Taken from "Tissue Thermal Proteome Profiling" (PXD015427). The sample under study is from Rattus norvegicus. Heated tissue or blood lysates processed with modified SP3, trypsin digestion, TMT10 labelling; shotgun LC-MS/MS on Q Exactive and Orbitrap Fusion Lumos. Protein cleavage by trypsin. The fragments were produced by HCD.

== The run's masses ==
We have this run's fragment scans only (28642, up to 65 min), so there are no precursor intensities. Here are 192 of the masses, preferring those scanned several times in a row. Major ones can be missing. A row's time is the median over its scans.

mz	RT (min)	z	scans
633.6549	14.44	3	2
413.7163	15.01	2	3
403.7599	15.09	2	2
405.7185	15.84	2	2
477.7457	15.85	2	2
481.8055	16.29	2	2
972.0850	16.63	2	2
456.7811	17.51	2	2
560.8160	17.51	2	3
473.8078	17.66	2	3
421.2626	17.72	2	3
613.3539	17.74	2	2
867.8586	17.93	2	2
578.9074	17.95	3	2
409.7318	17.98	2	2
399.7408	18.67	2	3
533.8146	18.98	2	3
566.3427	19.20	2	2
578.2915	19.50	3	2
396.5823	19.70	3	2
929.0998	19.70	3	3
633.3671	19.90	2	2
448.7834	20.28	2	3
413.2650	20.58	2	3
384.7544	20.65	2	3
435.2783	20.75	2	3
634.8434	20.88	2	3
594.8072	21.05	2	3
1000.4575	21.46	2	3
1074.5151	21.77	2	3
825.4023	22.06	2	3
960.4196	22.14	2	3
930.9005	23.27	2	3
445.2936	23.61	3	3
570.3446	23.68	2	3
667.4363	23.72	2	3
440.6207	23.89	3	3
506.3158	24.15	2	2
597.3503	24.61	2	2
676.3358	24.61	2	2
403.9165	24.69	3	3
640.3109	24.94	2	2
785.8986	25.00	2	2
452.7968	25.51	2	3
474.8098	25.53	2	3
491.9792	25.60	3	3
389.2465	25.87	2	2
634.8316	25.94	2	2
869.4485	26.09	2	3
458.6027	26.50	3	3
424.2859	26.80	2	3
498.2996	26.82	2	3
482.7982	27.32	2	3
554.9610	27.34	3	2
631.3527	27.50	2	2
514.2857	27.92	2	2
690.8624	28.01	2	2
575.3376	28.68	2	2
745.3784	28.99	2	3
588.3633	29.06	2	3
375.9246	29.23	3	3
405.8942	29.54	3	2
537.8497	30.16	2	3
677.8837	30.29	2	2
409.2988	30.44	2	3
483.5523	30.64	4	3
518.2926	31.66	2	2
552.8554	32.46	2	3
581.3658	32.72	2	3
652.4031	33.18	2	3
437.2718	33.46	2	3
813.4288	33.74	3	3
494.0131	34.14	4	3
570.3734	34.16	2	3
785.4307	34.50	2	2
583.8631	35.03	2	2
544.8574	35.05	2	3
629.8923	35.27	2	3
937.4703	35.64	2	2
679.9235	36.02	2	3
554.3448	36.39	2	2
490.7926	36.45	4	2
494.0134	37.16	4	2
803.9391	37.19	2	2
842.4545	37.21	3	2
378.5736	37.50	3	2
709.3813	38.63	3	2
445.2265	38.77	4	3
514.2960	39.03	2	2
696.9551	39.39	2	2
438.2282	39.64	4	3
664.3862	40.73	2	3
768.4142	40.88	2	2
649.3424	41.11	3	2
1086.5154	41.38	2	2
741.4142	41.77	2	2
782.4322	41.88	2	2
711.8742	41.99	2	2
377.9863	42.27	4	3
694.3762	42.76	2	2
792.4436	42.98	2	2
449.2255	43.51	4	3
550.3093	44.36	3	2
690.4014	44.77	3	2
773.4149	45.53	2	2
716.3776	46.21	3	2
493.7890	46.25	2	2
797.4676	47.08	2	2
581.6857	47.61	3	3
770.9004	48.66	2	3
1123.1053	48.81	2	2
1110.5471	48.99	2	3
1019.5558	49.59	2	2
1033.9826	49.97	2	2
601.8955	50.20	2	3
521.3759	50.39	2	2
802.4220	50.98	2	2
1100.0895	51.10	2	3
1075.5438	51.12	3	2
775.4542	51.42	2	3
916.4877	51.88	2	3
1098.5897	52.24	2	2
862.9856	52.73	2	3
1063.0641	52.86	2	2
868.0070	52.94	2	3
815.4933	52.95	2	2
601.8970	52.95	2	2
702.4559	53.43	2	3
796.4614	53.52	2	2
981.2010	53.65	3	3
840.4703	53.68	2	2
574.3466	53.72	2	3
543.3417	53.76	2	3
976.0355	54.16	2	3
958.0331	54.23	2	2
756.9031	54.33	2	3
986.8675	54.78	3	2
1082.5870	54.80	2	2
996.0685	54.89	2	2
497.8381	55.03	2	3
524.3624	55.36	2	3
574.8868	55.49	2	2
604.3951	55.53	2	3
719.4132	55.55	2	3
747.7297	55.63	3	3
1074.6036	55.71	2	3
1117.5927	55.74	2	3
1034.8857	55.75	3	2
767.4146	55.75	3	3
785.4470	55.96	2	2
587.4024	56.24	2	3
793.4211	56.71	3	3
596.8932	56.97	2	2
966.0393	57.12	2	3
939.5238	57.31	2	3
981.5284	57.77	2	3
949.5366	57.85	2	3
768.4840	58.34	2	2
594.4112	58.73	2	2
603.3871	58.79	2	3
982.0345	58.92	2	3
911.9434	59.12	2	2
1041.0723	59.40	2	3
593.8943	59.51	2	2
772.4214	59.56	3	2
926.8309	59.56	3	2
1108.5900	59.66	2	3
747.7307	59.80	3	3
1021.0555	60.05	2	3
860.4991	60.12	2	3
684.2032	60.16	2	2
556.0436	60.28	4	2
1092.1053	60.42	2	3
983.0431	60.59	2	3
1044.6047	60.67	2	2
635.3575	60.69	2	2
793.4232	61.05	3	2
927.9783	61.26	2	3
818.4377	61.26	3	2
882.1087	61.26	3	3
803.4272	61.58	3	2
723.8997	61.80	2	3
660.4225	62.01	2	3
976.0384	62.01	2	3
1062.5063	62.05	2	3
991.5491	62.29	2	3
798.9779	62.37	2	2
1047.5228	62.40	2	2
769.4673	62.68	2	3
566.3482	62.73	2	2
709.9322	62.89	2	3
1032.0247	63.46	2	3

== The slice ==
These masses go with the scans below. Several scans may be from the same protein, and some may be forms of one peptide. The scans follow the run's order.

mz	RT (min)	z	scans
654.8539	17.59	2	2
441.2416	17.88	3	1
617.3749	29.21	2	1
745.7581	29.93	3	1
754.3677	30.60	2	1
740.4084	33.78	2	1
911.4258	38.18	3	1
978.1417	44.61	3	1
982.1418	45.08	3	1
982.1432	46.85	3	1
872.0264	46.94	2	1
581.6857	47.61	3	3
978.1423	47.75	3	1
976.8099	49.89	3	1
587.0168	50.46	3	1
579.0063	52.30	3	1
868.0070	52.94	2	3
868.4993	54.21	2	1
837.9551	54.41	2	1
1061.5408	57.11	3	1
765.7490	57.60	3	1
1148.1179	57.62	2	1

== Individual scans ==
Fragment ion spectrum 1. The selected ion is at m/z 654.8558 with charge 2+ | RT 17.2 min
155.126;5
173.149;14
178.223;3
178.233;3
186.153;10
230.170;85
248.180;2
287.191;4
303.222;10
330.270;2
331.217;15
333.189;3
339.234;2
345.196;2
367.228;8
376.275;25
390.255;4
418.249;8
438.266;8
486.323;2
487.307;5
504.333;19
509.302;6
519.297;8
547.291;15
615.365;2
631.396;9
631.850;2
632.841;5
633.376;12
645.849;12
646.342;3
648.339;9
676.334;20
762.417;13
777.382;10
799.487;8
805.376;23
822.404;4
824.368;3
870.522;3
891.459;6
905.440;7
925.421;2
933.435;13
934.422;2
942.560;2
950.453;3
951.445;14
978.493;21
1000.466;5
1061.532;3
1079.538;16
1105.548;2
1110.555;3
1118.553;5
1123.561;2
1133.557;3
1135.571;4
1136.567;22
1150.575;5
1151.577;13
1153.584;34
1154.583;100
Rank 1: (+229.16)-TSEEEQK(+229.16)
How sure: 99%
Competing matches: nothing close
Source protein: Coiled-coil domain containing 136 (Ccdc136, D4AAR7)
Explained peaks:
| m/z | ion |
|---|---|
| 376.275 | y1 |
| 504.333 | y2 |
| 633.376 | y3 |
| 762.417 | y4 |
| 891.459 | y5 |
| 978.493 | y6 |
| 331.217 | b1 |
| 418.249 | b2 |
| 547.291 | b3 |
| 676.334 | b4 |
| 805.376 | b5 |
| 933.435 | b6 |
| 486.323 | y2-H2O |
| 487.307 | y2-NH3 |
| 615.365 | y3-H2O |
| 303.222 | a1 |
| 390.255 | a2 |
| 519.297 | a3 |
| 648.339 | a4 |
| 777.382 | a5 |
| 905.440 | a6 |
| 645.849 | parent-H2O++ |
| 646.342 | parent-NH3++ |
| 230.170 | intact tag |

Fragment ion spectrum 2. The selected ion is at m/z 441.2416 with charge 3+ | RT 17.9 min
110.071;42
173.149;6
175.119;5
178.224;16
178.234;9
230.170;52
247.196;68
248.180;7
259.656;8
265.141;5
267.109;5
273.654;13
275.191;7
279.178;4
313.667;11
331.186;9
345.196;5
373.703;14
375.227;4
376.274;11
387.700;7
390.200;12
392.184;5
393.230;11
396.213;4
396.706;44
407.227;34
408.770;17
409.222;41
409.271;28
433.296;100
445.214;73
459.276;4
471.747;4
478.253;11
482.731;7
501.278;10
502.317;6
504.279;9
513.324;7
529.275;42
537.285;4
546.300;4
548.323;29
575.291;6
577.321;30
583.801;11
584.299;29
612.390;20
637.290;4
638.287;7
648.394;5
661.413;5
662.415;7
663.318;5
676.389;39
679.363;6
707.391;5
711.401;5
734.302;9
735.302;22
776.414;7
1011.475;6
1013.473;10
Rank 1: (+229.16)-C(+57.02)RPMN(+0.98)GK(+229.16)
How sure: 99%
Competing matches: nothing close
Source protein: Kinesin-like protein (Kif3b, A0ABK0LAF7)
Explained peaks:
| m/z | ion |
|---|---|
| 376.274 | y1 |
| 433.296 | y2 |
| 548.323 | y3 |
| 679.363 | y4 |
| 776.414 | y5 |
| 390.200 | b1 |
| 546.300 | b2 |
| 273.654 | b2++ |
| 387.700 | b4++ |
| 445.214 | b5++ |
| 529.275 | b2-NH3 |
| 265.141 | b2-NH3++ |
| 313.667 | b3-NH3++ |
| 230.170 | intact tag |

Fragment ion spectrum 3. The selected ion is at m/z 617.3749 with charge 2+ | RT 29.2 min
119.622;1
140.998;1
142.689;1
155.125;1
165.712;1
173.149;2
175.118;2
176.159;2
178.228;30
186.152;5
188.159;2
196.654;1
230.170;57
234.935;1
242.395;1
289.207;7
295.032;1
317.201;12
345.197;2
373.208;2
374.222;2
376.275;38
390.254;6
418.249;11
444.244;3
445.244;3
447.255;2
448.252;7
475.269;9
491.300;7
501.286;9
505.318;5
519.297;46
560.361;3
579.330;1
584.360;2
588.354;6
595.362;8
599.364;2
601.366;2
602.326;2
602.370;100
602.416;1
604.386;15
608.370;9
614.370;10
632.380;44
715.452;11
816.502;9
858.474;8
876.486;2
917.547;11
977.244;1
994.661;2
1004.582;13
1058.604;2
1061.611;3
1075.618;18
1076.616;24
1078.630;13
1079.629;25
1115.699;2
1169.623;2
Rank 1: (+229.16)-STTLPEK(+229.16)
How sure: 99%
Competing matches: nothing close
Source protein: Calcium-binding and spermatid-specific protein 1 (Cabs1, Q68FX6)
Explained peaks:
| m/z | ion |
|---|---|
| 376.275 | y1 |
| 505.318 | y2 |
| 602.370 | y3 |
| 715.452 | y4 |
| 816.502 | y5 |
| 917.547 | y6 |
| 317.201 | b1 |
| 418.249 | b2 |
| 519.297 | b3 |
| 632.380 | b4 |
| 858.474 | b6 |
| 584.360 | y3-H2O |
| 501.286 | b3-H2O |
| 614.370 | b4-H2O |
| 289.207 | a1 |
| 390.254 | a2 |
| 491.300 | a3 |
| 604.386 | a4 |
| 608.370 | parent-H2O++ |
| 230.170 | intact tag |

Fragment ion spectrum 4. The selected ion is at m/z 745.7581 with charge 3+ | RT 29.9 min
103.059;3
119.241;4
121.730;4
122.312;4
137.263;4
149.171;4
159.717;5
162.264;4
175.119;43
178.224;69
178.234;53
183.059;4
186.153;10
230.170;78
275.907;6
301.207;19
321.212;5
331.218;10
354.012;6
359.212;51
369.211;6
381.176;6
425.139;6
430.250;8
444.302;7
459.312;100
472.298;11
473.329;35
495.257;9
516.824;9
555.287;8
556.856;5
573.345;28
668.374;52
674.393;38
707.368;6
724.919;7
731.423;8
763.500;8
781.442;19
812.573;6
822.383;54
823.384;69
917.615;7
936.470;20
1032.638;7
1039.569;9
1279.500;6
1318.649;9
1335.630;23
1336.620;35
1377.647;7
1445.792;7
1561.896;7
Rank 1: (+229.16)-EITTPTETTN(+0.98)SK(+229.16)PK(+229.16)
How sure: 99%
Competing matches: nothing close
Source protein: Calcium-binding and spermatid-specific protein 1 (Cabs1, Q68FX6)
Explained peaks:
| m/z | ion |
|---|---|
| 473.329 | y2 |
| 917.615 | y4 |
| 459.312 | y4++ |
| 1032.638 | y5 |
| 516.824 | y5++ |
| 1561.896 | y10 |
| 781.442 | y10++ |
| 359.212 | b1 |
| 472.298 | b2 |
| 573.345 | b3 |
| 674.393 | b4 |
| 1318.649 | b10 |
| 812.573 | y3-H2O |
| 331.218 | a1 |
| 444.302 | a2 |
| 230.170 | intact tag |

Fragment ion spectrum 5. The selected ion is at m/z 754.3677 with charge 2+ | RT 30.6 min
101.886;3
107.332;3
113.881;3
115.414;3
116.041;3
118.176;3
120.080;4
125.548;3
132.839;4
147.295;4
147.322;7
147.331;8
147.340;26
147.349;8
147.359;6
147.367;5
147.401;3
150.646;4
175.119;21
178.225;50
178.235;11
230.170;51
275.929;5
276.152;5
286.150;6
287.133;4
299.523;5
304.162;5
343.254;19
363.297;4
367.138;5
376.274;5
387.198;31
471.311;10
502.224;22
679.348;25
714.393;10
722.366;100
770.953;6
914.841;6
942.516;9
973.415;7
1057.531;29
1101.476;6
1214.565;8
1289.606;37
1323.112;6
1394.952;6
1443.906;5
Rank 1: (+229.16)-LQNELDDM(+15.99)ER
How sure: 99%
Competing matches: nothing close
Source protein: Coiled-coil domain containing 136 (Ccdc136, D4AAR7)
Explained peaks:
| m/z | ion |
|---|---|
| 175.119 | y1 |
| 304.162 | y2 |
| 343.254 | b1 |
| 471.311 | b2 |
| 714.393 | b4 |
| 942.516 | b6 |
| 1057.531 | b7 |
| 286.150 | y2-H2O |
| 287.133 | y2-NH3 |
| 387.198 | y3-CH4SO |
| 502.224 | y4-CH4SO |
| 973.415 | y8-CH4SO |
| 1101.476 | y9-CH4SO |
| 722.366 | parent-CH4SO++ |
| 230.170 | intact tag |

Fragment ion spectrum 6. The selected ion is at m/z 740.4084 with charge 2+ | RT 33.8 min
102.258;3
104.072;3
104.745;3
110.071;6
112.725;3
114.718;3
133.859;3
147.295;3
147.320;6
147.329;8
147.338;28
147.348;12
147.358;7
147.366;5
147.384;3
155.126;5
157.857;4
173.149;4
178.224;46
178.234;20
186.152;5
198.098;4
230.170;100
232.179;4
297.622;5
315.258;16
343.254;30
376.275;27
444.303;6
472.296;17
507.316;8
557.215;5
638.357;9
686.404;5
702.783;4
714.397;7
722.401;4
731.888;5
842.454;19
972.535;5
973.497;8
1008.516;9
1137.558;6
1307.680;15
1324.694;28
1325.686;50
Rank 1: (+229.16)-LENQQMMK(+229.16)
How sure: 99%
Competing matches: nothing close
Source protein: Kinesin-like protein (Kif3b, A0ABK0LAF7)
Explained peaks:
| m/z | ion |
|---|---|
| 376.275 | y1 |
| 507.316 | y2 |
| 638.357 | y3 |
| 1008.516 | y6 |
| 1137.558 | y7 |
| 343.254 | b1 |
| 472.296 | b2 |
| 714.397 | b4 |
| 842.454 | b5 |
| 973.497 | b6 |
| 315.258 | a1 |
| 444.303 | a2 |
| 686.404 | a4 |
| 731.888 | parent-NH3++ |
| 230.170 | intact tag |

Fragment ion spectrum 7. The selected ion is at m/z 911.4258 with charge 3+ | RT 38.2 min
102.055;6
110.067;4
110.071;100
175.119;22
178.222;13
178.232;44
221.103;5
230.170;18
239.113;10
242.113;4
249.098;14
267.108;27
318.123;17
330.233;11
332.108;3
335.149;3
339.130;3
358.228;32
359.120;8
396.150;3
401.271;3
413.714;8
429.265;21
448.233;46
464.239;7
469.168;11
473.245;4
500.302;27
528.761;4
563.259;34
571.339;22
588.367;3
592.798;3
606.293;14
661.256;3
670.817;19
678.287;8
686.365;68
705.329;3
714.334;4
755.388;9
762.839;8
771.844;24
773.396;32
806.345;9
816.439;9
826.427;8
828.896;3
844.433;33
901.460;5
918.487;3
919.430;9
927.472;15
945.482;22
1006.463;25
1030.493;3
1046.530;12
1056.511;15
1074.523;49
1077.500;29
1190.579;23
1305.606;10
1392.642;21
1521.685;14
Rank 1: (+229.16)-QAAADSATEHESDIASLQDDLC(+57.02)R
How sure: 99%
Competing matches: nothing close
Source protein: Coiled-coil domain containing 136 (Ccdc136, D4AAR7)
Explained peaks:
| m/z | ion |
|---|---|
| 175.119 | y1 |
| 335.149 | y2 |
| 448.233 | y3 |
| 563.259 | y4 |
| 678.287 | y5 |
| 806.345 | y6 |
| 919.430 | y7 |
| 1006.463 | y8 |
| 1077.500 | y9 |
| 1190.579 | y10 |
| 1305.606 | y11 |
| 1392.642 | y12 |
| 1521.685 | y13 |
| 358.228 | b1 |
| 429.265 | b2 |
| 500.302 | b3 |
| 571.339 | b4 |
| 686.365 | b5 |
| 773.396 | b6 |
| 844.433 | b7 |
| 945.482 | b8 |
| 1074.523 | b9 |
| 606.293 | b10++ |
| 670.817 | b11++ |
| 714.334 | b12++ |
| 771.844 | b13++ |
| 318.123 | y2-NH3 |
| 661.256 | y5-NH3 |
| 755.388 | b6-H2O |
| 826.427 | b7-H2O |
| 927.472 | b8-H2O |
| 1056.511 | b9-H2O |
| 705.329 | b12-H2O++ |
| 762.839 | b13-H2O++ |
| 330.233 | a1 |
| 401.271 | a2 |
| 816.439 | a7 |
| 1046.530 | a9 |
| 239.113 | int(EH-CO) |
| 249.098 | int(EH-H2O) |
| 267.108 | int(EH) |
| 332.108 | int(ESD) |
| 359.120 | int(QDD) |
| 396.150 | int(EHE) |
| 469.168 | int(HESD) |
| 102.055 | immonium E |
| 110.071 | immonium H |
| 230.170 | intact tag |

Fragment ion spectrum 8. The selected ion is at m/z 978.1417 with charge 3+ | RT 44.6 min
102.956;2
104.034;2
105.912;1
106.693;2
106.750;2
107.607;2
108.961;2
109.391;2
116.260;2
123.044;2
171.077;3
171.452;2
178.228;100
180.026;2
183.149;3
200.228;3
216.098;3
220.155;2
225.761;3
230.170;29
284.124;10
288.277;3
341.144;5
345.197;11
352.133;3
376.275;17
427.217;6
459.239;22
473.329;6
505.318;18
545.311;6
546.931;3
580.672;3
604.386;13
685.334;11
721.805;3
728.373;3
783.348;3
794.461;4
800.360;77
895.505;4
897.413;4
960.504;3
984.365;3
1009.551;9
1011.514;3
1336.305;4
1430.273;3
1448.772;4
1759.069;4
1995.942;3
Rank 1: (+229.16)-DNPEDPLTDEEPADGVNTW(+3.99)VEK(+229.16)
How sure: 90%
Competing matches: nothing close
Source protein: Calcium-binding and spermatid-specific protein 1 (Cabs1, Q68FX6)
Explained peaks:
| m/z | ion |
|---|---|
| 376.275 | y1 |
| 505.318 | y2 |
| 604.386 | y3 |
| 794.461 | y4 |
| 895.505 | y5 |
| 1009.551 | y6 |
| 345.197 | b1 |
| 459.239 | b2 |
| 685.334 | b4 |
| 800.360 | b5 |
| 897.413 | b6 |
| 216.098 | int(NT) |
| 284.124 | int(PAD) |
| 341.144 | int(NPE) |
| 427.217 | int(DPLT) |
| 230.170 | intact tag |

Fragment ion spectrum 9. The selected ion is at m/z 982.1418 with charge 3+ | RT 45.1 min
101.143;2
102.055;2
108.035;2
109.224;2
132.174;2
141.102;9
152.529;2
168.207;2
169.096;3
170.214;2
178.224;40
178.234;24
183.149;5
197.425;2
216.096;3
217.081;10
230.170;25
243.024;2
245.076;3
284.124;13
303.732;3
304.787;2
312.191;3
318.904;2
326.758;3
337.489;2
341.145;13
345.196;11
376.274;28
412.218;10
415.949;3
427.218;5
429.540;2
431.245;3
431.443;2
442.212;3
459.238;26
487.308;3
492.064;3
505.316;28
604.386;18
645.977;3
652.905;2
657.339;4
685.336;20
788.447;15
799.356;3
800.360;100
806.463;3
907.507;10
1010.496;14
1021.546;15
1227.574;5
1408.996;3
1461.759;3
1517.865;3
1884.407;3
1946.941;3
Relative to scan 8, this peptide measures about 12.00 Da heavier. Shared peaks include scan 8's b1, b2, b4, b5, y1, y2 and y3. Shifted by that mass: scan 8's y4 to 806.463, y5 to 907.507, y6 to 1021.546.
Rank 1: (+229.16)-DNPEDPLTDEEPADGVNTW(+15.99)VEK(+229.16)
How sure: 90%
Competing matches: nothing close
Source protein: Calcium-binding and spermatid-specific protein 1 (Cabs1, Q68FX6)
Explained peaks:
| m/z | ion |
|---|---|
| 376.274 | y1 |
| 505.316 | y2 |
| 604.386 | y3 |
| 806.463 | y4 |
| 907.507 | y5 |
| 1021.546 | y6 |
| 345.196 | b1 |
| 459.238 | b2 |
| 685.336 | b4 |
| 800.360 | b5 |
| 1010.496 | b7 |
| 487.308 | y2-H2O |
| 788.447 | y4-H2O |
| 442.212 | b2-NH3 |
| 431.245 | a2 |
| 657.339 | a4 |
| 141.102 | int(PA-CO) |
| 169.096 | int(PA) |
| 216.096 | int(NT) |
| 217.081 | int(TD) |
| 245.076 | int(ED) |
| 284.124 | int(PAD) |
| 312.191 | int(PLT) |
| 341.145 | int(NPE) |
| 427.218 | int(DPLT) |
| 102.055 | immonium E |
| 230.170 | intact tag |

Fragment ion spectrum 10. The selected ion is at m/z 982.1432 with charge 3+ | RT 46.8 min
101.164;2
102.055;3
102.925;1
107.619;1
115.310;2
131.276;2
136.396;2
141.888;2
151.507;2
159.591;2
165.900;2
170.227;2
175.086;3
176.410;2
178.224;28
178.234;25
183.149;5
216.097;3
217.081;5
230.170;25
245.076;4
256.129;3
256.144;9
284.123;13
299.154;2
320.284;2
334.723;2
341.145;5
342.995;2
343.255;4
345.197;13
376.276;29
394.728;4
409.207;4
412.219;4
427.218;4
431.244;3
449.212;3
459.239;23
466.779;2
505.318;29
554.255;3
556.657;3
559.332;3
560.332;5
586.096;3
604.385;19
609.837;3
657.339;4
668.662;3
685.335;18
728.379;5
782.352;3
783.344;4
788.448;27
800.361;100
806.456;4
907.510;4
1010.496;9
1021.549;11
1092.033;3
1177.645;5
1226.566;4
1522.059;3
The same precursor as scan 9, but 2 min later. The peaks in common include that scan's b5, b7, y1, y2, y3, y4, y5 and y6.
Rank 1: (+229.16)-DNPEDPLTDEEPADGVNTW(+15.99)VEK(+229.16)
How sure: 90%
Competing matches: nothing close
Source protein: Calcium-binding and spermatid-specific protein 1 (Cabs1, Q68FX6)
Explained peaks:
| m/z | ion |
|---|---|
| 376.276 | y1 |
| 505.318 | y2 |
| 604.385 | y3 |
| 806.456 | y4 |
| 907.510 | y5 |
| 1021.549 | y6 |
| 1177.645 | y8 |
| 345.197 | b1 |
| 459.239 | b2 |
| 685.335 | b4 |
| 800.361 | b5 |
| 1010.496 | b7 |
| 1226.566 | b9 |
| 788.448 | y4-H2O |
| 394.728 | y4-H2O++ |
| 782.352 | b5-H2O |
| 431.244 | a2 |
| 657.339 | a4 |
| 216.097 | int(NT) |
| 217.081 | int(TD) |
| 245.076 | int(ED) |
| 284.123 | int(PAD) |
| 341.145 | int(NPE) |
| 427.218 | int(DPLT) |
| 554.255 | int(PADGVN) |
| 102.055 | immonium E |
| 230.170 | intact tag |

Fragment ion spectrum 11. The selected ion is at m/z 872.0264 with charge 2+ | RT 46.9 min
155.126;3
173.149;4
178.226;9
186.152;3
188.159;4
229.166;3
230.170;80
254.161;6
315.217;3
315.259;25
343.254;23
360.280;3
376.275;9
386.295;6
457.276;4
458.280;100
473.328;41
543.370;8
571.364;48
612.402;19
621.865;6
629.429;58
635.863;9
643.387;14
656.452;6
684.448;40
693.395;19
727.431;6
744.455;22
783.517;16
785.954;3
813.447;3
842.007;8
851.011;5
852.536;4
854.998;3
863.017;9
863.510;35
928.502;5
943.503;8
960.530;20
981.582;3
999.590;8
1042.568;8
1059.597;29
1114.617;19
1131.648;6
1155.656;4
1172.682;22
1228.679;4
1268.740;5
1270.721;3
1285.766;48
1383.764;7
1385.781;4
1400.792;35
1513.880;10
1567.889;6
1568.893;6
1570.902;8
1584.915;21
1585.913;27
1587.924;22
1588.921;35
Rank 1: (+229.16)-IDLIVSEDRPK(+229.16)
How sure: 99%
Competing matches: nothing close
Source protein: Calcium-binding and spermatid-specific protein 1 (Cabs1, Q68FX6)
Explained peaks:
| m/z | ion |
|---|---|
| 376.275 | y1 |
| 473.328 | y2 |
| 629.429 | y3 |
| 744.455 | y4 |
| 960.530 | y6 |
| 1059.597 | y7 |
| 1172.682 | y8 |
| 1285.766 | y9 |
| 643.387 | y9++ |
| 1400.792 | y10 |
| 343.254 | b1 |
| 458.280 | b2 |
| 571.364 | b3 |
| 684.448 | b4 |
| 783.517 | b5 |
| 999.590 | b7 |
| 1114.617 | b8 |
| 1270.721 | b9 |
| 635.863 | b9++ |
| 612.402 | y3-NH3 |
| 727.431 | y4-NH3 |
| 943.503 | y6-NH3 |
| 1042.568 | y7-NH3 |
| 1155.656 | y8-NH3 |
| 1268.740 | y9-NH3 |
| 1383.764 | y10-NH3 |
| 852.536 | b6-H2O |
| 981.582 | b7-H2O |
| 315.259 | a1 |
| 543.370 | a3 |
| 656.452 | a4 |
| 863.017 | parent-H2O++ |
| 863.510 | parent-NH3++ |
| 254.161 | int(RP) |
| 230.170 | intact tag |

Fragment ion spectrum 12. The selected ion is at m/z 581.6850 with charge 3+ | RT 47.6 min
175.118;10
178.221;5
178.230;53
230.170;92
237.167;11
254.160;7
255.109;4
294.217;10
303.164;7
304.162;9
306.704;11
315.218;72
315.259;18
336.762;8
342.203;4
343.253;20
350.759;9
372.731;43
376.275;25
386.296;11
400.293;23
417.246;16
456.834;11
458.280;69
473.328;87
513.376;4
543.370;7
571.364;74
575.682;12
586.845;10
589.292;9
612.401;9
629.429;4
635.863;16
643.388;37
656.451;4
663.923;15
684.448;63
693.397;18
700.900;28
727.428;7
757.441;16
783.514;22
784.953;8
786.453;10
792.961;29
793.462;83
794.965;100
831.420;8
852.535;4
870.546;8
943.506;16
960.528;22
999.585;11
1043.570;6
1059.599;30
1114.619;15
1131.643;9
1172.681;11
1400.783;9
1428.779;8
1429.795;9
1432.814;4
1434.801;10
Same neutral mass as scan 11, in a different charge state. Recurring here: scan 11's y1, y2, y3, y6, y7, y8, y9++ and y10.
Rank 1: (+229.16)-IDLIVSEDRPK(+229.16)
How sure: 99%
Competing matches: nothing close
Source protein: Calcium-binding and spermatid-specific protein 1 (Cabs1, Q68FX6)
Explained peaks:
| m/z | ion |
|---|---|
| 376.275 | y1 |
| 473.328 | y2 |
| 237.167 | y2++ |
| 629.429 | y3 |
| 315.218 | y3++ |
| 372.731 | y4++ |
| 960.528 | y6 |
| 1059.599 | y7 |
| 1172.681 | y8 |
| 586.845 | y8++ |
| 643.388 | y9++ |
| 1400.783 | y10 |
| 700.900 | y10++ |
| 343.253 | b1 |
| 458.280 | b2 |
| 571.364 | b3 |
| 684.448 | b4 |
| 783.514 | b5 |
| 870.546 | b6 |
| 999.585 | b7 |
| 1114.619 | b8 |
| 635.863 | b9++ |
| 612.401 | y3-NH3 |
| 306.704 | y3-NH3++ |
| 727.428 | y4-NH3 |
| 943.506 | y6-NH3 |
| 852.535 | b6-H2O |
| 315.259 | a1 |
| 543.370 | a3 |
| 656.451 | a4 |
| 575.682 | parent-H2O+++ |
| 254.160 | int(RP) |
| 342.203 | int(DLI) |
| 230.170 | intact tag |

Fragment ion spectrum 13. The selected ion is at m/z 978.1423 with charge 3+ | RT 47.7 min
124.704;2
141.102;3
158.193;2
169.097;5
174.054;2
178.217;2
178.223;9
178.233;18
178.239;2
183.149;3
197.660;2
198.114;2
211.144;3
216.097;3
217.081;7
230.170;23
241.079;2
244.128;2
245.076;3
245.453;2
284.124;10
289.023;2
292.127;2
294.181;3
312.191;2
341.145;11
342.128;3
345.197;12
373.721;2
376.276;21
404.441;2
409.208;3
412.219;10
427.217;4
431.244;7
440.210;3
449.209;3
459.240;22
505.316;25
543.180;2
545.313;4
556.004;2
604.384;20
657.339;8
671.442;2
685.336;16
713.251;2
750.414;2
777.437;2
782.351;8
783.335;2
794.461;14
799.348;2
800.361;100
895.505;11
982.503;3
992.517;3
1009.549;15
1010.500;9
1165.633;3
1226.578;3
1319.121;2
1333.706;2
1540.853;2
The same precursor as scan 8, but 3 min later. Recurring here: scan 8's b4, b5, y1, y2, y3, y4, y5 and y6.
Rank 1: (+229.16)-DNPEDPLTDEEPADGVNTW(+3.99)VEK(+229.16)
How sure: 90%
Competing matches: nothing close
Source protein: Calcium-binding and spermatid-specific protein 1 (Cabs1, Q68FX6)
Explained peaks:
| m/z | ion |
|---|---|
| 376.276 | y1 |
| 505.316 | y2 |
| 604.384 | y3 |
| 794.461 | y4 |
| 895.505 | y5 |
| 1009.549 | y6 |
| 1165.633 | y8 |
| 345.197 | b1 |
| 459.240 | b2 |
| 685.336 | b4 |
| 800.361 | b5 |
| 1010.500 | b7 |
| 1226.578 | b9 |
| 294.181 | y3-NH3++ |
| 777.437 | y4-NH3 |
| 992.517 | y6-NH3 |
| 782.351 | b5-H2O |
| 783.335 | b5-NH3 |
| 431.244 | a2 |
| 657.339 | a4 |
| 982.503 | a7 |
| 141.102 | int(PA-CO) |
| 169.097 | int(PA) |
| 183.149 | int(PL-CO) |
| 211.144 | int(PL) |
| 216.097 | int(NT) |
| 217.081 | int(TD) |
| 245.076 | int(ED) |
| 284.124 | int(PAD) |
| 292.127 | int(TW(+3.99)) |
| 312.191 | int(PLT) |
| 341.145 | int(NPE) |
| 342.128 | int(PED) |
| 427.217 | int(DPLT) |
| 440.210 | int(PADGV) |
| 230.170 | intact tag |

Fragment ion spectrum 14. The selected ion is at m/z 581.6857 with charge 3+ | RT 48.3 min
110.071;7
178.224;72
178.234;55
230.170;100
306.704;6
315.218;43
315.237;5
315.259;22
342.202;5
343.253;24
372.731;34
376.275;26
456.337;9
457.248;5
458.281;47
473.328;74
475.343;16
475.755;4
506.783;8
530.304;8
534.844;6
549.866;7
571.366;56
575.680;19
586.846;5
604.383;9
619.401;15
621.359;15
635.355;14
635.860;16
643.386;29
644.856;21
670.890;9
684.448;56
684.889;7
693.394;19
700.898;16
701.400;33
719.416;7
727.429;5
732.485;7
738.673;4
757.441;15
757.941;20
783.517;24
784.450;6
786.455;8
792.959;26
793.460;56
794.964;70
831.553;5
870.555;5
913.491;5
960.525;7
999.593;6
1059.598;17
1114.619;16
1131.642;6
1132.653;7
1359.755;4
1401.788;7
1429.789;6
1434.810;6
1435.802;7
Same precursor as scan 12. Recurring here: that scan's y2, y3++, y4++, y6, y7, y8++, y9++ and y10++.
Rank 1: (+229.16)-IDLIVSEDRPK(+229.16)
How sure: 99%
Competing matches: nothing close
Source protein: Calcium-binding and spermatid-specific protein 1 (Cabs1, Q68FX6)
Explained peaks:
| m/z | ion |
|---|---|
| 376.275 | y1 |
| 473.328 | y2 |
| 315.218 | y3++ |
| 372.731 | y4++ |
| 960.525 | y6 |
| 1059.598 | y7 |
| 530.304 | y7++ |
| 586.846 | y8++ |
| 643.386 | y9++ |
| 700.898 | y10++ |
| 343.253 | b1 |
| 458.281 | b2 |
| 571.366 | b3 |
| 684.448 | b4 |
| 783.517 | b5 |
| 870.555 | b6 |
| 999.593 | b7 |
| 1114.619 | b8 |
| 635.860 | b9++ |
| 306.704 | y3-NH3++ |
| 727.429 | y4-NH3 |
| 315.259 | a1 |
| 575.680 | parent-H2O+++ |
| 342.202 | int(DLI) |
| 230.170 | intact tag |

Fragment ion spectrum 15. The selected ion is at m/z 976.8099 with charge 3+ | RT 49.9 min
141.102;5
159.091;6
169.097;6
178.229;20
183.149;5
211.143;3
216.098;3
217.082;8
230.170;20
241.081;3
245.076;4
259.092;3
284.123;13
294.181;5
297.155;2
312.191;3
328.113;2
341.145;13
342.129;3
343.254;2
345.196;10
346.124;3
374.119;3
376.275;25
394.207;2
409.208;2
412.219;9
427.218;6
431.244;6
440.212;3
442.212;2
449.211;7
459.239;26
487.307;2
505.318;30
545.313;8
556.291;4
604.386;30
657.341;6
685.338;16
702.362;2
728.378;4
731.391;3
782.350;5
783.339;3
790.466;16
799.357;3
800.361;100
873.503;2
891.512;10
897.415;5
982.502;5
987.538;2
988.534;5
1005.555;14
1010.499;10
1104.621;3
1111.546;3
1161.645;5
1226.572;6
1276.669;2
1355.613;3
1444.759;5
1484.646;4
Relative to scan 8, the neutral mass is about 4.00 Da lighter. Shared peaks include scan 8's b1, b2, b4, b5, b6, y1, y2 and y3. Moved by the same mass: that scan's y4 to 790.466, y5 to 891.512, y6 to 1005.555.
Rank 1: (+229.16)-DNPEDPLTDEEPADGVNTWVEK(+229.16)
How sure: 99%
Competing matches: nothing close
Source protein: Calcium-binding and spermatid-specific protein 1 (Cabs1, Q68FX6)
Explained peaks:
| m/z | ion |
|---|---|
| 376.275 | y1 |
| 505.318 | y2 |
| 604.386 | y3 |
| 790.466 | y4 |
| 891.512 | y5 |
| 1005.555 | y6 |
| 1104.621 | y7 |
| 1161.645 | y8 |
| 1276.669 | y9 |
| 1444.759 | y11 |
| 345.196 | b1 |
| 459.239 | b2 |
| 556.291 | b3 |
| 685.338 | b4 |
| 800.361 | b5 |
| 897.415 | b6 |
| 1010.499 | b7 |
| 1111.546 | b8 |
| 1226.572 | b9 |
| 1355.613 | b10 |
| 1484.646 | b11 |
| 487.307 | y2-H2O |
| 294.181 | y3-NH3++ |
| 873.503 | y5-H2O |
| 987.538 | y6-H2O |
| 988.534 | y6-NH3 |
| 442.212 | b2-NH3 |
| 782.350 | b5-H2O |
| 783.339 | b5-NH3 |
| 431.244 | a2 |
| 657.341 | a4 |
| 982.502 | a7 |
| 141.102 | int(PA-CO) |
| 169.097 | int(PA) |
| 183.149 | int(PL-CO) |
| 211.143 | int(PL) |
| 216.098 | int(NT) |
| 217.082 | int(TD) |
| 241.081 | int(EE-H2O) |
| 245.076 | int(ED) |
| 259.092 | int(EE) |
| 284.123 | int(PAD) |
| 312.191 | int(PLT) |
| 328.113 | int(TDE-H2O) |
| 341.145 | int(NPE) |
| 342.129 | int(PED) |
| 346.124 | int(TDE) |
| 374.119 | int(DEE) |
| 427.218 | int(DPLT) |
| 440.212 | int(PADGV) |
| 159.091 | immonium W |
| 230.170 | intact tag |

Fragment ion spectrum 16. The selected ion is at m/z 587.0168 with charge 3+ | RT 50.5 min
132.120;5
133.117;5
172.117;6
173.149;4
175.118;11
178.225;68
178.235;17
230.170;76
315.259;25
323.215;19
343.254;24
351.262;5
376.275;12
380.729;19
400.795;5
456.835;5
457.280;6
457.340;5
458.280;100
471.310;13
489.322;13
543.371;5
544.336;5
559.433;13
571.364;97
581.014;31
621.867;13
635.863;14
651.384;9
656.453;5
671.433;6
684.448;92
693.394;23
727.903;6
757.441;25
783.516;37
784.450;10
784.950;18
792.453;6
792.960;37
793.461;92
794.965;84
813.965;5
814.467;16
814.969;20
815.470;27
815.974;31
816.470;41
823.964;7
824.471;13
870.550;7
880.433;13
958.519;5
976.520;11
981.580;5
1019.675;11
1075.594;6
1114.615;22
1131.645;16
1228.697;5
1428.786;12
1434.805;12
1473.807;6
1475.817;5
Against scan 11, the neutral mass is about 15.99 Da heavier. Recurring here: that scan's b1, b2, b3, b4, b5, b8, b9++ and y1. Moved by the same mass, divided by the ion's charge: that scan's y2 to 489.322, y6 to 976.520, y7 to 1075.594, y9++ to 651.384.
Rank 1: (+229.16)-IDLIVSEDRP(+15.99)K(+229.16)
How sure: 90%
Competing matches: nothing close
Source protein: Calcium-binding and spermatid-specific protein 1 (Cabs1, Q68FX6)
Explained peaks:
| m/z | ion |
|---|---|
| 376.275 | y1 |
| 489.322 | y2 |
| 323.215 | y3++ |
| 380.729 | y4++ |
| 976.520 | y6 |
| 1075.594 | y7 |
| 651.384 | y9++ |
| 343.254 | b1 |
| 458.280 | b2 |
| 571.364 | b3 |
| 684.448 | b4 |
| 783.516 | b5 |
| 870.550 | b6 |
| 1114.615 | b8 |
| 635.863 | b9++ |
| 471.310 | y2-H2O |
| 958.519 | y6-H2O |
| 981.580 | b7-H2O |
| 315.259 | a1 |
| 543.371 | a3 |
| 656.453 | a4 |
| 581.014 | parent-H2O+++ |
| 230.170 | intact tag |

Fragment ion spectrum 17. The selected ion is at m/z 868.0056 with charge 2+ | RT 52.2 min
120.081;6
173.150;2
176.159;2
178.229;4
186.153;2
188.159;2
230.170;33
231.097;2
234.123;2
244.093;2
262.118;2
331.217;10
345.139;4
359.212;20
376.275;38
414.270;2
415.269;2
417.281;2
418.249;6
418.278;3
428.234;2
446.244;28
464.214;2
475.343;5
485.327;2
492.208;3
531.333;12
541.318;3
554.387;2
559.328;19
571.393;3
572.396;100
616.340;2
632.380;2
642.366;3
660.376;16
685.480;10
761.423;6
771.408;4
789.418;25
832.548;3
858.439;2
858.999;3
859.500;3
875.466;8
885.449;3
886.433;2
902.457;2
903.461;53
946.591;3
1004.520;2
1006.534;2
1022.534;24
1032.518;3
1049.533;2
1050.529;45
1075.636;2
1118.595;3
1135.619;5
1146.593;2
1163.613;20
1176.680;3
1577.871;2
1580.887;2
Rank 1: (+229.16)-ESITENFIPVK(+229.16)
How sure: 99%
Competing matches: nothing close
Source protein: Calcium-binding and spermatid-specific protein 1 (Cabs1, Q68FX6)
Explained peaks:
| m/z | ion |
|---|---|
| 376.275 | y1 |
| 475.343 | y2 |
| 572.396 | y3 |
| 685.480 | y4 |
| 832.548 | y5 |
| 946.591 | y6 |
| 1075.636 | y7 |
| 1176.680 | y8 |
| 359.212 | b1 |
| 446.244 | b2 |
| 559.328 | b3 |
| 660.376 | b4 |
| 789.418 | b5 |
| 903.461 | b6 |
| 1050.529 | b7 |
| 1163.613 | b8 |
| 554.387 | y3-H2O |
| 428.234 | b2-H2O |
| 541.318 | b3-H2O |
| 642.366 | b4-H2O |
| 771.408 | b5-H2O |
| 885.449 | b6-H2O |
| 886.433 | b6-NH3 |
| 1032.518 | b7-H2O |
| 1146.593 | b8-NH3 |
| 331.217 | a1 |
| 418.249 | a2 |
| 531.333 | a3 |
| 632.380 | a4 |
| 761.423 | a5 |
| 875.466 | a6 |
| 1022.534 | a7 |
| 1135.619 | a8 |
| 858.999 | parent-H2O++ |
| 231.097 | int(TE) |
| 234.123 | int(NF-CO) |
| 244.093 | int(EN) |
| 262.118 | int(NF) |
| 345.139 | int(TEN) |
| 492.208 | int(TENF) |
| 120.081 | immonium F |
| 230.170 | intact tag |
| 859.500 | parent-H2O++ M+1 |

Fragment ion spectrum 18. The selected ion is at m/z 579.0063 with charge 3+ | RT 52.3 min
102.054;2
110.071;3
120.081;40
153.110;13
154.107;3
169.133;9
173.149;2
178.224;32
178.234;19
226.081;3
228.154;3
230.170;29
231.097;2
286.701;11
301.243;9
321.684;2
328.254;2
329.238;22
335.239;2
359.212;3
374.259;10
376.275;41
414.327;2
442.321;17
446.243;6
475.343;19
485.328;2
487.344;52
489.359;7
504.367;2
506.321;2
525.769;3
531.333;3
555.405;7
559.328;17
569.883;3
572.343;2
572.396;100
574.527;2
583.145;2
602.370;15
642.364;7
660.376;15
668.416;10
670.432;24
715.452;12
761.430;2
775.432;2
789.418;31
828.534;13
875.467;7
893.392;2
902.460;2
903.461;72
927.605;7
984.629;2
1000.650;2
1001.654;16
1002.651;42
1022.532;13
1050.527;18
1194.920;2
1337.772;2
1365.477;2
Same neutral mass as scan 17, at another charge and at about the same time. The peaks in common include that scan's b3, b4, b5, b6, b7, y1, y2 and y3.
Rank 1: (+229.16)-ESITENFIPVK(+229.16)
How sure: 99%
Competing matches: nothing close
Source protein: Calcium-binding and spermatid-specific protein 1 (Cabs1, Q68FX6)
Explained peaks:
| m/z | ion |
|---|---|
| 376.275 | y1 |
| 475.343 | y2 |
| 572.396 | y3 |
| 286.701 | y3++ |
| 359.212 | b1 |
| 446.243 | b2 |
| 559.328 | b3 |
| 660.376 | b4 |
| 789.418 | b5 |
| 903.461 | b6 |
| 1050.527 | b7 |
| 642.364 | b4-H2O |
| 531.333 | a3 |
| 875.467 | a6 |
| 1022.532 | a7 |
| 231.097 | int(TE) |
| 102.054 | immonium E |
| 120.081 | immonium F |
| 230.170 | intact tag |

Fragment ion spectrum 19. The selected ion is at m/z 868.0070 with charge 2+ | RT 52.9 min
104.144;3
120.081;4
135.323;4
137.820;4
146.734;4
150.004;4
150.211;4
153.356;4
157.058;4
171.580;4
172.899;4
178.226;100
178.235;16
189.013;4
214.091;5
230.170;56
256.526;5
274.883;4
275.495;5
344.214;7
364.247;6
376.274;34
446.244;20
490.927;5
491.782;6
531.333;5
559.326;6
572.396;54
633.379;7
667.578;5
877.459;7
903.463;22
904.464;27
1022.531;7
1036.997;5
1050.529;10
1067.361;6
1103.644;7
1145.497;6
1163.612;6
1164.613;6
Same neutral mass as scan 18, at another charge. Shared peaks include that scan's b2, b3, b6, b7, y1 and y3.
Rank 1: (+229.16)-ESITENFIPVK(+229.16)
How sure: 99%
Competing matches: nothing close
Source protein: Calcium-binding and spermatid-specific protein 1 (Cabs1, Q68FX6)
Explained peaks:
| m/z | ion |
|---|---|
| 376.274 | y1 |
| 572.396 | y3 |
| 446.244 | b2 |
| 559.326 | b3 |
| 903.463 | b6 |
| 1050.529 | b7 |
| 1163.612 | b8 |
| 531.333 | a3 |
| 1022.531 | a7 |
| 120.081 | immonium F |
| 230.170 | intact tag |
| 1164.613 | b8 M+1 |

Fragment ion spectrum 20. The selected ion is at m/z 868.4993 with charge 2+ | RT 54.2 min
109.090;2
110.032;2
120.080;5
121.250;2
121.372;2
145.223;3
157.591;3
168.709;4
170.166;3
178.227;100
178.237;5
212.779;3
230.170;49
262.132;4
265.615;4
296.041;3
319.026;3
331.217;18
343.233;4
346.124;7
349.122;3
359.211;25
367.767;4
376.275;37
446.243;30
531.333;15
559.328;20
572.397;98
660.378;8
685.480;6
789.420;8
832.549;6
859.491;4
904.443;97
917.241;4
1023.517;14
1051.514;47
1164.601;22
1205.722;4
Relative to scan 19, the neutral mass is about 0.98 Da heavier. The peaks in common include that scan's b2, b3, y1 and y3. Moved by the same mass: that scan's b6 to 904.443, b7 to 1051.514, b8 to 1164.601.
Rank 1: (+229.16)-ESITEN(+0.98)FIPVK(+229.16)
How sure: 99%
Competing matches: nothing close
Source protein: Calcium-binding and spermatid-specific protein 1 (Cabs1, Q68FX6)
Explained peaks:
| m/z | ion |
|---|---|
| 376.275 | y1 |
| 572.397 | y3 |
| 685.480 | y4 |
| 832.549 | y5 |
| 359.211 | b1 |
| 446.243 | b2 |
| 559.328 | b3 |
| 660.378 | b4 |
| 789.420 | b5 |
| 904.443 | b6 |
| 1051.514 | b7 |
| 1164.601 | b8 |
| 331.217 | a1 |
| 531.333 | a3 |
| 1023.517 | a7 |
| 859.491 | parent-H2O++ |
| 346.124 | int(TEN(+0.98)) |
| 120.080 | immonium F |
| 230.170 | intact tag |

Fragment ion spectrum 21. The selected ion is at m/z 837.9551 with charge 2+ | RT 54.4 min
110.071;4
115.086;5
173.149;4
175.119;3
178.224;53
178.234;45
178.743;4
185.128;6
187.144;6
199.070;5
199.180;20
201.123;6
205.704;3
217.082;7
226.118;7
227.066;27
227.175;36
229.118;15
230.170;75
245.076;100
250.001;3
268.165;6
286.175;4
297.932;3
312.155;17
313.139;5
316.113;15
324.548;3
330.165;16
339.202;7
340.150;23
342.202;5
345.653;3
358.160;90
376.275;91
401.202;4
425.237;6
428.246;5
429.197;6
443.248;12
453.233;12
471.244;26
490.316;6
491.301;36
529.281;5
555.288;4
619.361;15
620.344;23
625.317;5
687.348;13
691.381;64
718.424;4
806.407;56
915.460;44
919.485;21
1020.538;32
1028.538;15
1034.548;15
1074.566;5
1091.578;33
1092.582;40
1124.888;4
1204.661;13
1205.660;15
Rank 1: EDILLATIDAEDK(+229.16)
How sure: 99%
Competing matches: nothing close
Source protein: Calcium-binding and spermatid-specific protein 1 (Cabs1, Q68FX6)
Explained peaks:
| m/z | ion |
|---|---|
| 376.275 | y1 |
| 491.301 | y2 |
| 620.344 | y3 |
| 691.381 | y4 |
| 806.407 | y5 |
| 919.485 | y6 |
| 1020.538 | y7 |
| 1091.578 | y8 |
| 1204.661 | y9 |
| 245.076 | b2 |
| 358.160 | b3 |
| 471.244 | b4 |
| 227.066 | b2-H2O |
| 340.150 | b3-H2O |
| 453.233 | b4-H2O |
| 217.082 | a2 |
| 330.165 | a3 |
| 443.248 | a4 |
| 185.128 | int(LA) |
| 199.180 | int(IL-CO) |
| 201.123 | int(DI-CO) |
| 227.175 | int(IL) |
| 229.118 | int(DI) |
| 268.165 | int(LAT-H2O) |
| 286.175 | int(LAT) |
| 316.113 | int(DAE) |
| 342.202 | int(DIL) |
| 401.202 | int(ATID) |
| 429.197 | int(IDAE) |
| 230.170 | intact tag |
| 1092.582 | y8 M+1 |
| 1205.660 | y9 M+1 |

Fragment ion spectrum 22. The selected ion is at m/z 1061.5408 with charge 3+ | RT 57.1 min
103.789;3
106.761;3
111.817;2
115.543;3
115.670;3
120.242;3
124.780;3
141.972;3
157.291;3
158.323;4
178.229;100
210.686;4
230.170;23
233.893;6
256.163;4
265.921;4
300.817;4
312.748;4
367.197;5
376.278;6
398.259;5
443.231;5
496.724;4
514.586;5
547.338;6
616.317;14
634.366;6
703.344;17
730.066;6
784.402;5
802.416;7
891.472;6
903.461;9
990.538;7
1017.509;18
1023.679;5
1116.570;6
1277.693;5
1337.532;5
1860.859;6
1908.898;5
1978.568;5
Rank 1: (+229.16)-DAAESVTNVTEEFPSVTSVVEQSGNK(+229.16)
How sure: 90%
Competing matches: nothing close
Source protein: Calcium-binding and spermatid-specific protein 1 (Cabs1, Q68FX6)
Explained peaks:
| m/z | ion |
|---|---|
| 376.278 | y1 |
| 547.338 | y3 |
| 634.366 | y4 |
| 891.472 | y6 |
| 990.538 | y7 |
| 1277.693 | y10 |
| 616.317 | b4 |
| 703.344 | b5 |
| 802.416 | b6 |
| 903.461 | b7 |
| 1017.509 | b8 |
| 1116.570 | b9 |
| 784.402 | b6-H2O |
| 230.170 | intact tag |

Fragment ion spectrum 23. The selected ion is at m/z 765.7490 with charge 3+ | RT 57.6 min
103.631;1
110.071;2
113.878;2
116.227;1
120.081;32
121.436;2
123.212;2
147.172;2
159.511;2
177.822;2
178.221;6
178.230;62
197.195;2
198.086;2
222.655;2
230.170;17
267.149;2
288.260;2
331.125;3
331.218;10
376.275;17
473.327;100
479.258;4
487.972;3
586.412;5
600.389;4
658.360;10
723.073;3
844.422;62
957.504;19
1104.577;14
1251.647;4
Rank 1: (+229.16)-TPTEADIFFGADNTIPK(+229.16)
How sure: 99%
Competing matches: nothing close
Source protein: Calcium-binding and spermatid-specific protein 1 (Cabs1, Q68FX6)
Explained peaks:
| m/z | ion |
|---|---|
| 376.275 | y1 |
| 473.327 | y2 |
| 586.412 | y3 |
| 331.218 | b1 |
| 658.360 | b4 |
| 844.422 | b6 |
| 957.504 | b7 |
| 1104.577 | b8 |
| 1251.647 | b9 |
| 331.125 | int(DNT) |
| 120.081 | immonium F |
| 230.170 | intact tag |

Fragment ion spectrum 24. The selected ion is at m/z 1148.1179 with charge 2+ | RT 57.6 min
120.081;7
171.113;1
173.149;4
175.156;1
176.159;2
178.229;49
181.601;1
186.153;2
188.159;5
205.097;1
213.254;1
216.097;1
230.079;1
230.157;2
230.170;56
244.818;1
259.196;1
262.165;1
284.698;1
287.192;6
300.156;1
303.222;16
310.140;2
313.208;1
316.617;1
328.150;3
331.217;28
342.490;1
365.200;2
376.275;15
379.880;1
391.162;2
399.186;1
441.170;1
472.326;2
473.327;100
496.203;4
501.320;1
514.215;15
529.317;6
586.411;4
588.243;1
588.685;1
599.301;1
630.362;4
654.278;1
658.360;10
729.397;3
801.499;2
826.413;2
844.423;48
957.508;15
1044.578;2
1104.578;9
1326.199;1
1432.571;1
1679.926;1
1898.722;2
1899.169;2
The same neutral mass as scan 23, in a different charge state and at about the same time. Shared peaks include that scan's b1, b4, b6, b7, b8, y1, y2 and y3.
Rank 1: (+229.16)-TPTEADIFFGADNTIPK(+229.16)
How sure: 99%
Competing matches: nothing close
Source protein: Calcium-binding and spermatid-specific protein 1 (Cabs1, Q68FX6)
Explained peaks:
| m/z | ion |
|---|---|
| 376.275 | y1 |
| 473.327 | y2 |
| 586.411 | y3 |
| 801.499 | y5 |
| 1044.578 | y8 |
| 331.217 | b1 |
| 529.317 | b3 |
| 658.360 | b4 |
| 729.397 | b5 |
| 844.423 | b6 |
| 957.508 | b7 |
| 1104.578 | b8 |
| 826.413 | b6-H2O |
| 303.222 | a1 |
| 501.320 | a3 |
| 630.362 | a4 |
| 205.097 | int(FG) |
| 216.097 | int(NT) |
| 230.079 | int(DN) |
| 300.156 | int(ADI) |
| 310.140 | int(PTE-H2O) |
| 328.150 | int(PTE) |
| 391.162 | int(FGAD) |
| 399.186 | int(PTEA) |
| 514.215 | int(PTEAD) |
| 120.081 | immonium F |
| 230.170 | intact tag |

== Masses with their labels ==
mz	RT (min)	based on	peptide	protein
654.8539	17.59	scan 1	(+229.16)-TSEEEQK(+229.16)	Ccdc136
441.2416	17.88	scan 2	(+229.16)-C(+57.02)RPMN(+0.98)GK(+229.16)	Kif3b
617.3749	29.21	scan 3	(+229.16)-STTLPEK(+229.16)	Cabs1
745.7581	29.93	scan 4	(+229.16)-EITTPTETTN(+0.98)SK(+229.16)PK(+229.16)	Cabs1
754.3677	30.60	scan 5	(+229.16)-LQNELDDM(+15.99)ER	Ccdc136
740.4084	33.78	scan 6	(+229.16)-LENQQMMK(+229.16)	Kif3b
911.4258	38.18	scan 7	(+229.16)-QAAADSATEHESDIASLQDDLC(+57.02)R	Ccdc136
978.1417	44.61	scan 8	(+229.16)-DNPEDPLTDEEPADGVNTW(+3.99)VEK(+229.16)	Cabs1
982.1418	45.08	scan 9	(+229.16)-DNPEDPLTDEEPADGVNTW(+15.99)VEK(+229.16)	Cabs1
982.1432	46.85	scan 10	(+229.16)-DNPEDPLTDEEPADGVNTW(+15.99)VEK(+229.16)	Cabs1
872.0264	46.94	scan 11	(+229.16)-IDLIVSEDRPK(+229.16)	Cabs1
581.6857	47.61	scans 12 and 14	(+229.16)-IDLIVSEDRPK(+229.16)	Cabs1
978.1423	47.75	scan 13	(+229.16)-DNPEDPLTDEEPADGVNTW(+3.99)VEK(+229.16)	Cabs1
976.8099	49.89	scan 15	(+229.16)-DNPEDPLTDEEPADGVNTWVEK(+229.16)	Cabs1
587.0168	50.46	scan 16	(+229.16)-IDLIVSEDRP(+15.99)K(+229.16)	Cabs1
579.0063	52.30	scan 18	(+229.16)-ESITENFIPVK(+229.16)	Cabs1
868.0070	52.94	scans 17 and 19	(+229.16)-ESITENFIPVK(+229.16)	Cabs1
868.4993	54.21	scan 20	(+229.16)-ESITEN(+0.98)FIPVK(+229.16)	Cabs1
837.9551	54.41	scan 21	EDILLATIDAEDK(+229.16)	Cabs1
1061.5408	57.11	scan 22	(+229.16)-DAAESVTNVTEEFPSVTSVVEQSGNK(+229.16)	Cabs1
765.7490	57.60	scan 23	(+229.16)-TPTEADIFFGADNTIPK(+229.16)	Cabs1
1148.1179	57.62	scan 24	(+229.16)-TPTEADIFFGADNTIPK(+229.16)	Cabs1

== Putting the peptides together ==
- Scans 1, 5 and 7: 3 peptides of Coiled-coil domain containing 136 (Ccdc136, D4AAR7). These scans cover residues 267-299 and 445-451 of its 1249 residues.
- Scans 2 and 6: 2 peptides of Kinesin-like protein (Kif3b, A0ABK0LAF7). These scans cover residues 16-22 and 620-627 of its 747 residues.
- Scans 3, 4, 8, 9, 10, 11, 12, 13, 14, 15, 16, 17, 18, 19, 20, 21, 22, 23 and 24: 8 peptides of Calcium-binding and spermatid-specific protein 1 (Cabs1, Q68FX6). These scans cover residues 20-36, 86-117, 140-152, 235-245, 273-294 and 342-367 of its 390 residues.